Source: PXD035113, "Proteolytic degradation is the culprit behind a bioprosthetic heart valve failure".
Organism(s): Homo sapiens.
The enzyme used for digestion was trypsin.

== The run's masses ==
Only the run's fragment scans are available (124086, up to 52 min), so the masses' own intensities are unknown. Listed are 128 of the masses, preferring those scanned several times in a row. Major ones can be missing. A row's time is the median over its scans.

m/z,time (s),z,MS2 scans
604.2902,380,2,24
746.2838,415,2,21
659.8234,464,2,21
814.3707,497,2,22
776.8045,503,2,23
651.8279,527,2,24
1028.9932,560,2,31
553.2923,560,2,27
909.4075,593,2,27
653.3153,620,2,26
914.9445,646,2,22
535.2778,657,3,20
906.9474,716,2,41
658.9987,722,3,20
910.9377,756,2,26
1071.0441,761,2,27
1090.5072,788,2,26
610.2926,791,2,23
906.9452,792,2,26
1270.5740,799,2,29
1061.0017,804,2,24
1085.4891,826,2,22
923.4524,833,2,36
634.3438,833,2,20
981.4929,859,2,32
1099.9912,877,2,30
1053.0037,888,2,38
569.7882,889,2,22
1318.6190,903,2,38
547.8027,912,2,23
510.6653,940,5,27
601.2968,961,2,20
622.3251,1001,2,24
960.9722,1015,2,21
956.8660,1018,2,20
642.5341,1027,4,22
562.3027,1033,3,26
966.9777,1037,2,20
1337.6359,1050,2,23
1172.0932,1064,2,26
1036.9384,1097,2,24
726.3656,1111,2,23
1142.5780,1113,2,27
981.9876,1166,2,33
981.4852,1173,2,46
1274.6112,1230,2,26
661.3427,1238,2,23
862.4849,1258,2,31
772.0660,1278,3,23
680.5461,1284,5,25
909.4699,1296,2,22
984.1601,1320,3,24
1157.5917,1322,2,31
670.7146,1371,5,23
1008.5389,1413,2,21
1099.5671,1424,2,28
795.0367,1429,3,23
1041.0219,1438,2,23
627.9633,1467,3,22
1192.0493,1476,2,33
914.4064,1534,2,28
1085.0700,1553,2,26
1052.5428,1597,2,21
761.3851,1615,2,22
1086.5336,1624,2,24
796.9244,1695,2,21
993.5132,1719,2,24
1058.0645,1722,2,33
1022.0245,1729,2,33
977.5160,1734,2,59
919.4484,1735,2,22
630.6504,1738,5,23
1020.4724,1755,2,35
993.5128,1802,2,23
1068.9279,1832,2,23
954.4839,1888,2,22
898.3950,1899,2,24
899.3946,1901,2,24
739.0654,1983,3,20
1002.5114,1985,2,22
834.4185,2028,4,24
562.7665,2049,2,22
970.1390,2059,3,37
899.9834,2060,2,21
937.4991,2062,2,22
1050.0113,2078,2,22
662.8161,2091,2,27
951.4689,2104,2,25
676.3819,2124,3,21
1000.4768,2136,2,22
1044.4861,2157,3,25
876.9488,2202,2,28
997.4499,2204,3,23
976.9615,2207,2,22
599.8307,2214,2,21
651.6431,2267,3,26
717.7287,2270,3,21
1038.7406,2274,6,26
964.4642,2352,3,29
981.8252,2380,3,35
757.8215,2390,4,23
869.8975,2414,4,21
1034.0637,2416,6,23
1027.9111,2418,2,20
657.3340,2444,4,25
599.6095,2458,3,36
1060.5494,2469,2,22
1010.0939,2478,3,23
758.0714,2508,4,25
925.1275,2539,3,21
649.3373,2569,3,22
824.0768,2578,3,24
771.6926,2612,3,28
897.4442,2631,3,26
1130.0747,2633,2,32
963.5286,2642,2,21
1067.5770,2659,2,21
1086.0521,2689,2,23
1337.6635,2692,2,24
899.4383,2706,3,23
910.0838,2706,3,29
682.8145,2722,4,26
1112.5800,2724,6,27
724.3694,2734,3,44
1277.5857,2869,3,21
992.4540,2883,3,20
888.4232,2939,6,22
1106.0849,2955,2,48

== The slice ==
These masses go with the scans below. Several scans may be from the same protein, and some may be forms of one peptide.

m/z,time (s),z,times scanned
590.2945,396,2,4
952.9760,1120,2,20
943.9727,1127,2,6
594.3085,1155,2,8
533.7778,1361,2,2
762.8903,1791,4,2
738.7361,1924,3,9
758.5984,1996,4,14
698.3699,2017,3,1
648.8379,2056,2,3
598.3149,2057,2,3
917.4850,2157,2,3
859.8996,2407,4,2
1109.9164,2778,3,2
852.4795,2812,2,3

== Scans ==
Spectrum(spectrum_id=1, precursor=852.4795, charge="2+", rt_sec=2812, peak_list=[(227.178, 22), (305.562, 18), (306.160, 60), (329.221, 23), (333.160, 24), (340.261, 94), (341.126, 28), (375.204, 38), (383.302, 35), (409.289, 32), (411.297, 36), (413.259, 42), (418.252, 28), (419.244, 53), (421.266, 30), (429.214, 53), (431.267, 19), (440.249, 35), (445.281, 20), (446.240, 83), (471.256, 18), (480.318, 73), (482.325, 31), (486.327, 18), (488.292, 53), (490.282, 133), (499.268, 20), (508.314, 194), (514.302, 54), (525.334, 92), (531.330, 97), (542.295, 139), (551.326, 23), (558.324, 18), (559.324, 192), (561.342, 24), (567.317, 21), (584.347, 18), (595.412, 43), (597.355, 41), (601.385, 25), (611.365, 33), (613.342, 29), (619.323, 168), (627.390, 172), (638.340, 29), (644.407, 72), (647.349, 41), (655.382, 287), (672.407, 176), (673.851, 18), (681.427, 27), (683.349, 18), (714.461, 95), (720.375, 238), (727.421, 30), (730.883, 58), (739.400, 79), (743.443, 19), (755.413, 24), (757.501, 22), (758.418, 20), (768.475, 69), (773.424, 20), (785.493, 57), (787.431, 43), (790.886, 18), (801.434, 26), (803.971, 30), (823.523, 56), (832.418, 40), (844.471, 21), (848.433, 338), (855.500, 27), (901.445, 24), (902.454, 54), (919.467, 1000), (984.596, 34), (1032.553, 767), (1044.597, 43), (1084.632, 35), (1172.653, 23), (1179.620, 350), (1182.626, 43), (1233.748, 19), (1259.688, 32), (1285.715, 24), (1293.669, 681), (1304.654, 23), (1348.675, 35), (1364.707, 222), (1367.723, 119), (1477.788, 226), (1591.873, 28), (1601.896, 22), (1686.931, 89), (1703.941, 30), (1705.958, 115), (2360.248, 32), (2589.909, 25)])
Annotated peaks: b2 (227.18) | y2 (306.16) | b3 (340.26) | int. NFL (375.20) | a4 (383.30) | b4 (411.30) | y3 (419.24) | int. LANF (446.24) | y4 (490.28) | b5-NH3 (508.31) | b5 (525.33) | y5 (619.32) | y11-H2O²⁺ (638.34) | b6-NH3 (655.38) | b6 (672.41) | y12-H2O²⁺ (673.85) | y6 (720.38) | y13-NH3²⁺ (730.88) | y13²⁺ (739.40) | a7 (757.50) | b7-NH3 (768.48) | b7 (785.49) | y14-NH3²⁺ (787.43) | y7 (848.43) | y8-H2O (901.45) | y8-NH3 (902.45) | y8 (919.47) | b9 (984.60) | y9 (1032.55) | y10 (1179.62) | b12 (1285.72) | y11 (1293.67) | y12 (1364.71) | y13 (1477.79)
Peptide call: ILLANFLAQTEALMR (confident, 99%)
Protein: Glucose-6-phosphate isomerase (GPI, P06744)

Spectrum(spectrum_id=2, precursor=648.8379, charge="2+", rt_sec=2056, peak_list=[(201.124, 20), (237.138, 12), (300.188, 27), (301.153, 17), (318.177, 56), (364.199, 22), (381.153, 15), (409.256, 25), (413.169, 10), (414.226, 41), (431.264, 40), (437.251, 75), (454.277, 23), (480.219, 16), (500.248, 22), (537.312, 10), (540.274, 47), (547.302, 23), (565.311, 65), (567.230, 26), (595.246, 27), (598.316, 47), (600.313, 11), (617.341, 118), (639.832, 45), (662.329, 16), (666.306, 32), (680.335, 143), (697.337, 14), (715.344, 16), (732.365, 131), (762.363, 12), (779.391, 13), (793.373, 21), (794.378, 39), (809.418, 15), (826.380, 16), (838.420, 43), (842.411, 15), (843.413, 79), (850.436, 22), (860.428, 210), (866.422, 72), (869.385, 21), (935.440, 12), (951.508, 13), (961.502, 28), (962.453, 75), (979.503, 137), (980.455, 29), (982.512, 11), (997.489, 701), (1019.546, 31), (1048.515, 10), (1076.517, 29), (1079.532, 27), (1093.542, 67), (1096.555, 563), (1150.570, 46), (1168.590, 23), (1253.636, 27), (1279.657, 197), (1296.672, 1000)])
Annotated peaks: b2 (201.12) | b3 (300.19) | y3-NH3 (301.15) | y3 (318.18) | int. HQD (381.15) | a4 (409.26) | y4 (431.26) | b4 (437.25) | int. VHQD (480.22) | a5 (537.31) | y9-NH3²⁺ (540.27) | b5-H2O (547.30) | b5 (565.31) | int. HQDW (567.23) | y10²⁺ (598.32) | y5-NH3 (600.31) | y5 (617.34) | precursor-H2O²⁺ (639.83) | b6-H2O (662.33) | b6 (680.34) | y6-NH3 (715.34) | y6 (732.37) | a7 (838.42) | y7-H2O (842.41) | y7 (860.43) | b7 (866.42) | a8 (951.51) | b8-H2O (961.50) | b8 (979.50) | y8-NH3 (980.46) | y8 (997.49) | b9-NH3 (1076.52) | y9-NH3 (1079.53) | b9 (1093.54) | y9 (1096.56) | b10 (1150.57) | precursor (1296.67)
Peptide call: TVVHQDWLNGK (confident, 99%)
Protein: Immunoglobulin heavy constant gamma 2 (IGHG2, P01859)

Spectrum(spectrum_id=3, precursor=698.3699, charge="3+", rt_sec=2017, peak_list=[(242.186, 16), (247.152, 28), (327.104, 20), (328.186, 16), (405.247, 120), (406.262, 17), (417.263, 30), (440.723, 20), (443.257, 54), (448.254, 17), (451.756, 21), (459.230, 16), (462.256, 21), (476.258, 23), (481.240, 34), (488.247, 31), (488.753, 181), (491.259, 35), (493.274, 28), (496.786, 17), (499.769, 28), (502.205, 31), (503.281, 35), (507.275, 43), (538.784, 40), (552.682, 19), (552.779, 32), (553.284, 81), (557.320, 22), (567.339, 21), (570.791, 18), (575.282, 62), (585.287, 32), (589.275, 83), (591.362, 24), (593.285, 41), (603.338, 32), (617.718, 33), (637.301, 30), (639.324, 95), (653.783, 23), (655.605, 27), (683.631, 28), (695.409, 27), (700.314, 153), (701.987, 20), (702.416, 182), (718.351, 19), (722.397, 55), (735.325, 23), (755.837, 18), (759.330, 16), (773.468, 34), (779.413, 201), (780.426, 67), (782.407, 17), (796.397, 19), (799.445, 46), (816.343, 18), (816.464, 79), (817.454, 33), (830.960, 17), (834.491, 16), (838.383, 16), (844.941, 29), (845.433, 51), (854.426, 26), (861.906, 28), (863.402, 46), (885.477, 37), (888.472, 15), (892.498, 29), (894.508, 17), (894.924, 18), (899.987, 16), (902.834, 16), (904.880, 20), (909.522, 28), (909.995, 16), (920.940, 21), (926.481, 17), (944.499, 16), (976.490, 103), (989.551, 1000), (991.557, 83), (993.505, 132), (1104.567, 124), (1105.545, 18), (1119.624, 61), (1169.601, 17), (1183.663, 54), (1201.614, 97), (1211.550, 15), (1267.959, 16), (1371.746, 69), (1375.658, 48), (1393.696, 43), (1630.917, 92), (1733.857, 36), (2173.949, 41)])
Annotated peaks: b2 (242.19) | b3 (405.25) | b8²⁺ (488.75) | int. VNC(+57.02)Q (502.21) | b9²⁺ (552.78) | y5 (591.36) | b5 (603.34) | y11²⁺ (639.32) | b6 (702.42) | y6 (722.40) | y7 (779.41) | y14²⁺ (796.40) | b7-NH3 (799.45) | b7 (816.46) | y15²⁺ (844.94) | y8 (892.50) | b8 (976.49) | y9 (989.55) | b9 (1104.57) | b10 (1201.61)
Peptide call: KIYPTVNC(+57.02)QPLGMISLMK (confident, 99%)
Protein: Kininogen-1 (KNG1, P01042)

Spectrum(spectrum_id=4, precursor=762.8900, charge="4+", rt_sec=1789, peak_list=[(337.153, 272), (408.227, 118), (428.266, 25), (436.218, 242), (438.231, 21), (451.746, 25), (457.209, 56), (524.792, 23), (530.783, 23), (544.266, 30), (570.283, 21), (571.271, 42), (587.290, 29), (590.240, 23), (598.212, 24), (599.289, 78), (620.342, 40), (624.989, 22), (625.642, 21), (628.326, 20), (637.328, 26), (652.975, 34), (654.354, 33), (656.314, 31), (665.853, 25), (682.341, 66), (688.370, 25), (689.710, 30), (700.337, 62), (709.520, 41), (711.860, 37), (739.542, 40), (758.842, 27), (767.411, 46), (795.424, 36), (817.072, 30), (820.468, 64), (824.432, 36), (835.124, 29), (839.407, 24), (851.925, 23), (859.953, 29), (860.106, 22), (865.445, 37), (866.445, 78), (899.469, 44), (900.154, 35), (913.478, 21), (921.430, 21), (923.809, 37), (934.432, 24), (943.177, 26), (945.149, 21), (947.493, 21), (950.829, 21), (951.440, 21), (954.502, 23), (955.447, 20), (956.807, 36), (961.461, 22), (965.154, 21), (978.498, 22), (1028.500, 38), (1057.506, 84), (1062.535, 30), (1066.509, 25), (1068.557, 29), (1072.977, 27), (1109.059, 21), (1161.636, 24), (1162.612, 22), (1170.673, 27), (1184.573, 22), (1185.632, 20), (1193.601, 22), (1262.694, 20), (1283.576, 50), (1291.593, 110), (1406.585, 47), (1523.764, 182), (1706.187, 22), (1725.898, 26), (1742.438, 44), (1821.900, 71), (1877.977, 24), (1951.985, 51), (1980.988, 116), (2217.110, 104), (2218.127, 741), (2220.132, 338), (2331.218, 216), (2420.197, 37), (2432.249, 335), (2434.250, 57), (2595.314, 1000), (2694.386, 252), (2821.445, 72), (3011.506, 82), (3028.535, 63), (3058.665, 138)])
Annotated peaks: b3-H2O (337.15) | b4-H2O (436.22) | b5-H2O (599.29) | y5 (620.34) | b6-H2O (700.34) | y7 (820.47) | y10 (1162.61) | y19 (2218.13) | y20 (2331.22) | y21 (2432.25) | y22 (2595.31) | y23 (2694.39)
Peptide call: EPQVYTLPPSREEMTKN(+0.98)QVSLTC(+57.02)LVK (tentative, 50%) or EPQVYTLPPSREEMTKNQ(+0.98)VSLTC(+57.02)LVK (doubtful, 35%)
Positional isomers that this scan does not fully resolve.
Protein: Immunoglobulin heavy constant gamma 2 (IGHG2, P01859) (or a close relative)

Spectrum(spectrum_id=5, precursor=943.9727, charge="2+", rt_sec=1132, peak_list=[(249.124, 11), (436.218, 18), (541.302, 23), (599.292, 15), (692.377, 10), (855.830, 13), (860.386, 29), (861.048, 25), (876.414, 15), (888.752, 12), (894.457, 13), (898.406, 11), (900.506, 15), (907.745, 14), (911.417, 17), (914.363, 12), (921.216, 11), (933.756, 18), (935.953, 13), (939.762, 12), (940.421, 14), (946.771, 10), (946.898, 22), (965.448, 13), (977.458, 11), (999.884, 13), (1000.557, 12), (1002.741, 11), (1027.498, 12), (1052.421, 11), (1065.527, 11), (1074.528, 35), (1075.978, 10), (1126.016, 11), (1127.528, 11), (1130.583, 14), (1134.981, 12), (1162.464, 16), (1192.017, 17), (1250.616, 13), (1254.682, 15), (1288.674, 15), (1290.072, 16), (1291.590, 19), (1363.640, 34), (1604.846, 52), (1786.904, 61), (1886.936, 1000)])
Annotated peaks: b4 (436.22) | b5 (599.29) | y8 (977.46) | y9 (1074.53) | y11 (1288.67) | precursor (1886.94)
Peptide call: (-18.01)-EPQVYTLPPSREEMTK (tentative, 40%)
Protein: Immunoglobulin heavy constant gamma 2 (IGHG2, P01859) (or a close relative), if the peptide is right

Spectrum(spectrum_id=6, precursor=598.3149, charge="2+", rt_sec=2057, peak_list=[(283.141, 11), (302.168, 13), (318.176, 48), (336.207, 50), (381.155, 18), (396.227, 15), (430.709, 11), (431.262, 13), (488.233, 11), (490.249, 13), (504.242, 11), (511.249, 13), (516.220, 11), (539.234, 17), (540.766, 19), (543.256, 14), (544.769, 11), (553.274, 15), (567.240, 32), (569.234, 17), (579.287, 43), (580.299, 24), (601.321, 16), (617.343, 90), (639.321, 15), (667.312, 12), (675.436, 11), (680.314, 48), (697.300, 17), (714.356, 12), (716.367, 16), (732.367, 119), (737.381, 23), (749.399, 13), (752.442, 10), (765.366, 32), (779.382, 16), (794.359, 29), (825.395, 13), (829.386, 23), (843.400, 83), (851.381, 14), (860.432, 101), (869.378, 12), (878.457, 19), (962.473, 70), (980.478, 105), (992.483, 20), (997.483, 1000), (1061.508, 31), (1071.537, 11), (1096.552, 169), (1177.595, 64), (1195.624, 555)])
Compared with scan 2, the neutral mass is about 101.05 Da lighter. Recurring here: that scan's y3, y4, y5, y6, y7, y8 and y9. Shifted by that mass: that scan's b4 to 336.21 (b3 here), b6 to 579.29 (b5 here), b7 to 765.37 (b6 here), b8 to 878.46 (b7 here), b9 to 992.48 (b8 here).
Annotated peaks: y3 (318.18) | b3 (336.21) | y7²⁺ (430.71) | y4 (431.26) | b8-NH3²⁺ (488.23) | y8-H2O²⁺ (490.25) | int. QDWL (543.26) | b5 (579.29) | y5 (617.34) | y6-H2O (714.36) | y6 (732.37) | b6 (765.37) | y7-NH3 (843.40) | y7 (860.43) | b7 (878.46) | b8 (992.48) | y8 (997.48) | y9 (1096.55) | precursor (1195.62)
Peptide call: VVHQDWLNGK (confident, 99%)
Protein: Immunoglobulin heavy constant gamma 2 (IGHG2, P01859)

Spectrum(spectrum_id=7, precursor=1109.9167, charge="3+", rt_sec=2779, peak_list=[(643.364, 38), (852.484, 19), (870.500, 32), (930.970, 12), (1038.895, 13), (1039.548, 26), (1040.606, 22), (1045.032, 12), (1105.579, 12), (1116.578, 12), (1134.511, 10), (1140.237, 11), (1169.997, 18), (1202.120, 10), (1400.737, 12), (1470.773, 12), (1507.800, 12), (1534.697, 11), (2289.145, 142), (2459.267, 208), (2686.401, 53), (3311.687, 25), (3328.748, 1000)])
Annotated peaks: no assignments
Peptide call: unknown

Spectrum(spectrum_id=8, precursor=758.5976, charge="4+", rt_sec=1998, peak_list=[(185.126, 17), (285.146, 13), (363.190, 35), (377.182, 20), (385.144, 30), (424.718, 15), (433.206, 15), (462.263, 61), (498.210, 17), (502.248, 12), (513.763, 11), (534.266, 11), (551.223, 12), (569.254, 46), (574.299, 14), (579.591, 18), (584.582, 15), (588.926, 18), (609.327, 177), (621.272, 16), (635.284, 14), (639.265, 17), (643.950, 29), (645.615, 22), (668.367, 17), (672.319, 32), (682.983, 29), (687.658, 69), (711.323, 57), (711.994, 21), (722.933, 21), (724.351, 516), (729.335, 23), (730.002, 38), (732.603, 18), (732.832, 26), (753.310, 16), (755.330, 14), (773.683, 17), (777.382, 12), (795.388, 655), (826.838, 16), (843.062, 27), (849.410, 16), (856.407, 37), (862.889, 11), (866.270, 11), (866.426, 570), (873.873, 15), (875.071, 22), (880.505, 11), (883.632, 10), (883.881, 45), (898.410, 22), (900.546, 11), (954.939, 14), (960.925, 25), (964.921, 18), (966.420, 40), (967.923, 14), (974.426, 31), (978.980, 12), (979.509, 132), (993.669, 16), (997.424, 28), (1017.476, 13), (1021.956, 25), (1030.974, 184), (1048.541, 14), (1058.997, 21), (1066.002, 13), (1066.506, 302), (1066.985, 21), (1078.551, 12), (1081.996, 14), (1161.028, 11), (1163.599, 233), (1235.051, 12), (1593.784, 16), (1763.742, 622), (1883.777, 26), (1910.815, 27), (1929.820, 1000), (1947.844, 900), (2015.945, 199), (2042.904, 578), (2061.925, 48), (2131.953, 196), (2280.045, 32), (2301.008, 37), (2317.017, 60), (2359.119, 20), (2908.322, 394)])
Annotated peaks: no assignments
Peptide call: none found

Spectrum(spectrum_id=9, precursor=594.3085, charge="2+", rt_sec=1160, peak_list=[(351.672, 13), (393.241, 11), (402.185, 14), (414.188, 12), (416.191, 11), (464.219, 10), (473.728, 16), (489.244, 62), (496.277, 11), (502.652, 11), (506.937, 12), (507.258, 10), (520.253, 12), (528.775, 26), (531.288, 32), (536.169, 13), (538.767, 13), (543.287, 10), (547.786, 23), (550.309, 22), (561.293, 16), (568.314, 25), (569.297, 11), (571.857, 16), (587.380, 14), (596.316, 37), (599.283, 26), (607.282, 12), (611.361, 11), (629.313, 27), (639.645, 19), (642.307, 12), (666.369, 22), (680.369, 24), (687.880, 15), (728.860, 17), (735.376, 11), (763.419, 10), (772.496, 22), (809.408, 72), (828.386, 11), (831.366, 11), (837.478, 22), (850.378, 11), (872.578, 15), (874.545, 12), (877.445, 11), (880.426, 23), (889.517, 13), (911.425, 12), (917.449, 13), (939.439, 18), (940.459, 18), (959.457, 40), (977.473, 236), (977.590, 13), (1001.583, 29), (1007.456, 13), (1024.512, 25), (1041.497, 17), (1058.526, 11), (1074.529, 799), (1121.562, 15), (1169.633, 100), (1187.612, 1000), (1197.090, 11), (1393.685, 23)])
Annotated peaks: y8²⁺ (489.24) | int. PSREE (599.28) | b6 (680.37) | b7 (809.41) | y7 (880.43) | b8 (940.46) | y8-H2O (959.46) | y8 (977.47) | b9 (1041.50) | y9 (1074.53) | precursor (1187.61)
Peptide call: LPPSREEMTK (confident, 99%)
Protein: Immunoglobulin heavy constant gamma 2 (IGHG2, P01859) (or a close relative)

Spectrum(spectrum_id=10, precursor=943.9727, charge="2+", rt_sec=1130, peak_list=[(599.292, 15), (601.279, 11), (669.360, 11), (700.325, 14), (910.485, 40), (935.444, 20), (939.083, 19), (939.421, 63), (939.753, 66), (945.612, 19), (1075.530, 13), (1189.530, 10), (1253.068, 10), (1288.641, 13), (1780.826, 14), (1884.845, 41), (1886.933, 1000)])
Annotated peaks: no assignments
Peptide call: no peptide assigned

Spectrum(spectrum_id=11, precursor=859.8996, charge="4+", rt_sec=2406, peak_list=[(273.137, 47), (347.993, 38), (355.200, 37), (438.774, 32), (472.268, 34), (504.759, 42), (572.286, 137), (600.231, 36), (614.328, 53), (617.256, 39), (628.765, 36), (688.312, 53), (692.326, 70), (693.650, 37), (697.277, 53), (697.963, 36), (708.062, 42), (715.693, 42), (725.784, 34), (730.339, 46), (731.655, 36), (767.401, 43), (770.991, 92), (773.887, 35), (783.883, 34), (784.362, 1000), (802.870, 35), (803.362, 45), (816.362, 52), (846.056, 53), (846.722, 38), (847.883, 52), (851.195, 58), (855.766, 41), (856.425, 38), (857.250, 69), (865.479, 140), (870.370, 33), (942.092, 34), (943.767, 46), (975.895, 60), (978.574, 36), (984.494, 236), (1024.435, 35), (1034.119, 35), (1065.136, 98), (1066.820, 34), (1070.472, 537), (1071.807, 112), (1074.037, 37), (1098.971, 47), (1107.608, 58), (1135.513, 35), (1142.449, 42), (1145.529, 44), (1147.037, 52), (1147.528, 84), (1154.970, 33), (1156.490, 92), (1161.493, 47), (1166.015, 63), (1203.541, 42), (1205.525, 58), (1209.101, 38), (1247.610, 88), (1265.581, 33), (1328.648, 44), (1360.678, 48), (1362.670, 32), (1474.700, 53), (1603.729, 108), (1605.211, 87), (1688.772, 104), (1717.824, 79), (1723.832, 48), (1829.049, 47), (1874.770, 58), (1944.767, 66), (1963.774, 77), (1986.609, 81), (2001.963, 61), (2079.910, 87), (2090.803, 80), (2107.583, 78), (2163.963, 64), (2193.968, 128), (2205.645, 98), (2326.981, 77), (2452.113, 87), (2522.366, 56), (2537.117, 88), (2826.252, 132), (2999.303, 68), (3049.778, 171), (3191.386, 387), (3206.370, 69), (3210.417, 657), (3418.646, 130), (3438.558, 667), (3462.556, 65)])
Annotated peaks: int. GLPS (355.20) | y4 (572.29) | y6 (784.36) | b9 (865.48) | b10 (978.57) | y8 (984.49) | y27³⁺ (1070.47) | b11 (1145.53) | y9 (1147.53) | y11 (1360.68) | y12 (1474.70) | y27²⁺ (1605.21) | y17 (2163.96) | b22-NH3 (2537.12) | y27-H2O (3191.39)
Peptide call: KVPDGLPSALEQLYM(+15.99)EHNNVYTVPDSYFR with a calcium ion in place of two protons (+37.947 Da); the site is not settled (doubtful, 35%)
Protein: Fibromodulin (FMOD, Q06828), if the peptide is right

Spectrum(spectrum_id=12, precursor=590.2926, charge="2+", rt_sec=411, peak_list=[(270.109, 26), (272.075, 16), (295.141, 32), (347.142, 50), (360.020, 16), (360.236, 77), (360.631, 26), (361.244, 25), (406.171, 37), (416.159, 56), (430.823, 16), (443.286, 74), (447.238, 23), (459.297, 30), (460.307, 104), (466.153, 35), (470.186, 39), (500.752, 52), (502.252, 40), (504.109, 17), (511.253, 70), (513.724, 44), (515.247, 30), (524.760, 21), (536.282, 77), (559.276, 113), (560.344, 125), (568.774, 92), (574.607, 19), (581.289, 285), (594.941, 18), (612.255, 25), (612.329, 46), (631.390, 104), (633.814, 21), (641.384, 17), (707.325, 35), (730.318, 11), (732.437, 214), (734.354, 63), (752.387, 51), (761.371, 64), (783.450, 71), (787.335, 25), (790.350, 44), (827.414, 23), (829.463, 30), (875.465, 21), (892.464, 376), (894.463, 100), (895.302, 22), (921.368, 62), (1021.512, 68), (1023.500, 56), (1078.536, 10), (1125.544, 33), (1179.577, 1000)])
Annotated peaks: b3-H2O (270.11) | y3 (360.24) | y4 (459.30) | y9-H2O²⁺ (502.25) | y9²⁺ (511.25) | y5 (560.34) | precursor-H2O²⁺ (581.29) | y6 (631.39) | y7 (732.44) | y8 (892.46) | y9 (1021.51) | y10 (1078.54) | precursor (1179.58)
Peptide call: TGEC(+57.02)TATVGKR (confident, 99%)
Protein: Kininogen-1 (KNG1, P01042)

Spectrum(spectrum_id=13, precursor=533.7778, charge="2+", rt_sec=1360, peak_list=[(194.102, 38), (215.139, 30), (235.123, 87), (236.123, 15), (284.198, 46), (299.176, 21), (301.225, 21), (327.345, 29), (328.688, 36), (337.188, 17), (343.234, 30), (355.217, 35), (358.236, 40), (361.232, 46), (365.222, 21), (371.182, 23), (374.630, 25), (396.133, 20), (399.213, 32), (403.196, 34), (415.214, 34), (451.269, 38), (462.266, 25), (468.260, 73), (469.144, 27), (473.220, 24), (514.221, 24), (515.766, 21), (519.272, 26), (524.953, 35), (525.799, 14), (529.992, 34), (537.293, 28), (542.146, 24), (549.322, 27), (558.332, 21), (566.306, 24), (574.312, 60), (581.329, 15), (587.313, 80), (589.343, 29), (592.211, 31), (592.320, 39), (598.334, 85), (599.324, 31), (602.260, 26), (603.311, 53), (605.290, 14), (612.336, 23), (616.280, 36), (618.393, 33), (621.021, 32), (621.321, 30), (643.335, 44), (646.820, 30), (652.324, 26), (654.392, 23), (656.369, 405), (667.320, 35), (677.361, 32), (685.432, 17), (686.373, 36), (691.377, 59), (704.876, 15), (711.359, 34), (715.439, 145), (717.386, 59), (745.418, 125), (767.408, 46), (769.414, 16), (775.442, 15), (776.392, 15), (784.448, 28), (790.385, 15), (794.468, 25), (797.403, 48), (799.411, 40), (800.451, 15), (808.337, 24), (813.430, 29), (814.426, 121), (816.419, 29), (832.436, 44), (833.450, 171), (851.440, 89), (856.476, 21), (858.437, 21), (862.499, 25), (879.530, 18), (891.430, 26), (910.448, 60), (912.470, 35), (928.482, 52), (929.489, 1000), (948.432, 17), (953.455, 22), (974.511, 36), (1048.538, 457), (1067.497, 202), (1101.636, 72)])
Annotated peaks: b2 (235.12) | y3 (451.27) | y4 (598.33) | b5 (616.28) | b6-H2O (711.36) | y5 (745.42) | y6-H2O (814.43) | y6 (832.44) | y7-NH3 (912.47) | y7 (929.49)
Peptide call: HPSFFLYR (fairly confident, 95%)
Protein: Cathepsin S (CTSS, P25774)

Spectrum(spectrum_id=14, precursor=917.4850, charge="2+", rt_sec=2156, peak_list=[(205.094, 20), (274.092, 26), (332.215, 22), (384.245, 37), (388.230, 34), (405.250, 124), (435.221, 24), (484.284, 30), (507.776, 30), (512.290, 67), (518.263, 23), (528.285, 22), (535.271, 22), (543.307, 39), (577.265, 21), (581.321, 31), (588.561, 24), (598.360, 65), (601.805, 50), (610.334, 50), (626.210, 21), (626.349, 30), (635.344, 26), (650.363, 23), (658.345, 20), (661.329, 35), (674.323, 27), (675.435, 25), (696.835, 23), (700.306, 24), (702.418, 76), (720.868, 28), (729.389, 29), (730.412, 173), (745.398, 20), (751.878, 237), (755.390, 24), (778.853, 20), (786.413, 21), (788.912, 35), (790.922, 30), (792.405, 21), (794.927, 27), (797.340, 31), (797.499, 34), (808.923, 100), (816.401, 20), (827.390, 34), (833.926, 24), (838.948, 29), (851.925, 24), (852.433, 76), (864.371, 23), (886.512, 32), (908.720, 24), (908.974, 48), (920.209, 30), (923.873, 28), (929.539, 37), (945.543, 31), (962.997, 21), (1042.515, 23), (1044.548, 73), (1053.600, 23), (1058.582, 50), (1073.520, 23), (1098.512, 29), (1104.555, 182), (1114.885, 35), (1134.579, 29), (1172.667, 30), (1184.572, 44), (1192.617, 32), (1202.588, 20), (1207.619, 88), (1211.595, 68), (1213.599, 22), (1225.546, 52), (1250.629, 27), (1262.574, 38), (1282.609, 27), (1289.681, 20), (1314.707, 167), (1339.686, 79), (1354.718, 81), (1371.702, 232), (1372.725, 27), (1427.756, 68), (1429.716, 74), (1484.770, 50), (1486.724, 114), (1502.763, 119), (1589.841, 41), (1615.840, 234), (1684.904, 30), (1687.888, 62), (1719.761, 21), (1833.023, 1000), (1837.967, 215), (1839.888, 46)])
Relative to scan 3, this peptide measures about 259.13 Da lighter. The peaks in common include scan 3's b3, b6 and b9. Moved by the same mass: scan 3's y9 to 730.41 (y7 here).
Annotated peaks: y3 (332.22) | b3-NH3 (388.23) | b3 (405.25) | b4-H2O (484.28) | int. PLGMI (512.29) | int. PTVNC(+57.02)Q (700.31) | b6 (702.42) | y7 (730.41) | b13²⁺ (751.88) | b15²⁺ (851.93) | precursor-NH3²⁺ (908.97) | b9 (1104.56) | b10-NH3 (1184.57) | y11-H2O (1213.60) | b11 (1314.71) | b12 (1371.70) | y13 (1429.72) | b13 (1502.76) | b14 (1615.84) | y15-H2O (1687.89)
Peptide call: KIYPTVNC(+57.02)QPLGMISL (confident, 99%)
Protein: Kininogen-1 (KNG1, P01042)

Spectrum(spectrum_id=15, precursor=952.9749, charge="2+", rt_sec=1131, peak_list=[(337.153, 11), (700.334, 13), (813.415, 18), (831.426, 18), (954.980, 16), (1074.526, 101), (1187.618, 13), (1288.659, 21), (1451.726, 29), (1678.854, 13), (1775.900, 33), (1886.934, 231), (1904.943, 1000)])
Annotated peaks: b3-H2O (337.15) | b6-H2O (700.33) | b7-H2O (813.42) | b7 (831.43) | y9 (1074.53) | y10 (1187.62) | y11 (1288.66) | y12 (1451.73) | y14 (1678.85) | y15 (1775.90) | precursor (1904.94)
Peptide call: EPQVYTLPPSREEMTK (fairly confident, 90%)
Protein: Immunoglobulin heavy constant gamma 2 (IGHG2, P01859) (or a close relative)

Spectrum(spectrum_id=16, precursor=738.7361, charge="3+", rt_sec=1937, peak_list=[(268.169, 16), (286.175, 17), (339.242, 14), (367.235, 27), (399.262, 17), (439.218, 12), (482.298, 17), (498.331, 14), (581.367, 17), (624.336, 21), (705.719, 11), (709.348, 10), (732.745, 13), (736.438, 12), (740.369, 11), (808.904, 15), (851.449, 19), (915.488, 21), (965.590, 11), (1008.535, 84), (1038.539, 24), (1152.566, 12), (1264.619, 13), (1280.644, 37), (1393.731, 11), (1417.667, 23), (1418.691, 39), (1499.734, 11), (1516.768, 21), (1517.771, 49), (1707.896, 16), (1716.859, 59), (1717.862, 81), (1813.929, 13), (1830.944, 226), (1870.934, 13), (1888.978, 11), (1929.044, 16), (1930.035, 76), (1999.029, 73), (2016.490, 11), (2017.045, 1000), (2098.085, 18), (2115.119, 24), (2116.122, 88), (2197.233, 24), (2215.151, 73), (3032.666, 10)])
Annotated peaks: b3-H2O (268.17) | b3 (286.18) | b4-H2O (367.24) | int. VSVL (399.26) | y3 (439.22) | b5 (498.33) | b6-H2O (581.37) | y5 (624.34) | y11²⁺ (709.35) | precursor-H2O³⁺ (732.75) | y7 (851.45) | y15²⁺ (915.49) | y17²⁺ (1008.54) | y9 (1152.57) | y10 (1280.64) | y11 (1417.67) | y12-NH3 (1499.73) | y12 (1516.77) | y14 (1716.86) | y14 13C (1717.86) | y16 (1929.04) | y17-NH3 (1999.03) | y18-NH3 (2098.09) | y18 (2115.12)
Peptide call: VVSVLTVVHQDWLNGKEYK (confident, 99%)
Protein: Immunoglobulin heavy constant gamma 2 (IGHG2, P01859)

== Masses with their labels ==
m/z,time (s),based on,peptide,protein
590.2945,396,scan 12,TGEC(+57.02)TATVGKR,KNG1
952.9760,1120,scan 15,EPQVYTLPPSREEMTK,IGHG2 (or a close relative)
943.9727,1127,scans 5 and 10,(-18.01)-EPQVYTLPPSREEMTK (only a guess),"IGHG2 (or a close relative), if the peptide is right"
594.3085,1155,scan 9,LPPSREEMTK,IGHG2 (or a close relative)
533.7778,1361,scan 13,HPSFFLYR,CTSS
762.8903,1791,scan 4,EPQVYTLPPSREEMTKN(+0.98)QVSLTC(+57.02)LVK (site uncertain),IGHG2 (or a close relative)
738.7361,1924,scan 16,VVSVLTVVHQDWLNGKEYK,IGHG2
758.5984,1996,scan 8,no label,-
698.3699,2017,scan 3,KIYPTVNC(+57.02)QPLGMISLMK,KNG1
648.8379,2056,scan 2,TVVHQDWLNGK,IGHG2
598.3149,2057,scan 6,VVHQDWLNGK,IGHG2
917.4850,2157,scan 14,KIYPTVNC(+57.02)QPLGMISL,KNG1
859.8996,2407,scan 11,"KVPDGLPSALEQLYM(+15.99)EHNNVYTVPDSYFR, carrying a calcium ion in place of two protons (+37.947 Da) at an undetermined site (only a guess)","FMOD, if the peptide is right"
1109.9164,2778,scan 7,no label,-
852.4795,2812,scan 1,ILLANFLAQTEALMR,GPI

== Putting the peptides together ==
- Scans 2, 4, 6, 9, 15 and 16: 6 peptides of Immunoglobulin heavy constant gamma 2 (IGHG2, P01859). These scans cover residues 181-199 and 224-249 of its 395 residues. 3 of the peptides could also come from a close relative. Scan 5 may belong here too.
- Scans 3, 12 and 14: 3 peptides of Kininogen-1 (KNG1, P01042). These scans cover residues 104-114 and 363-380 of its 644 residues.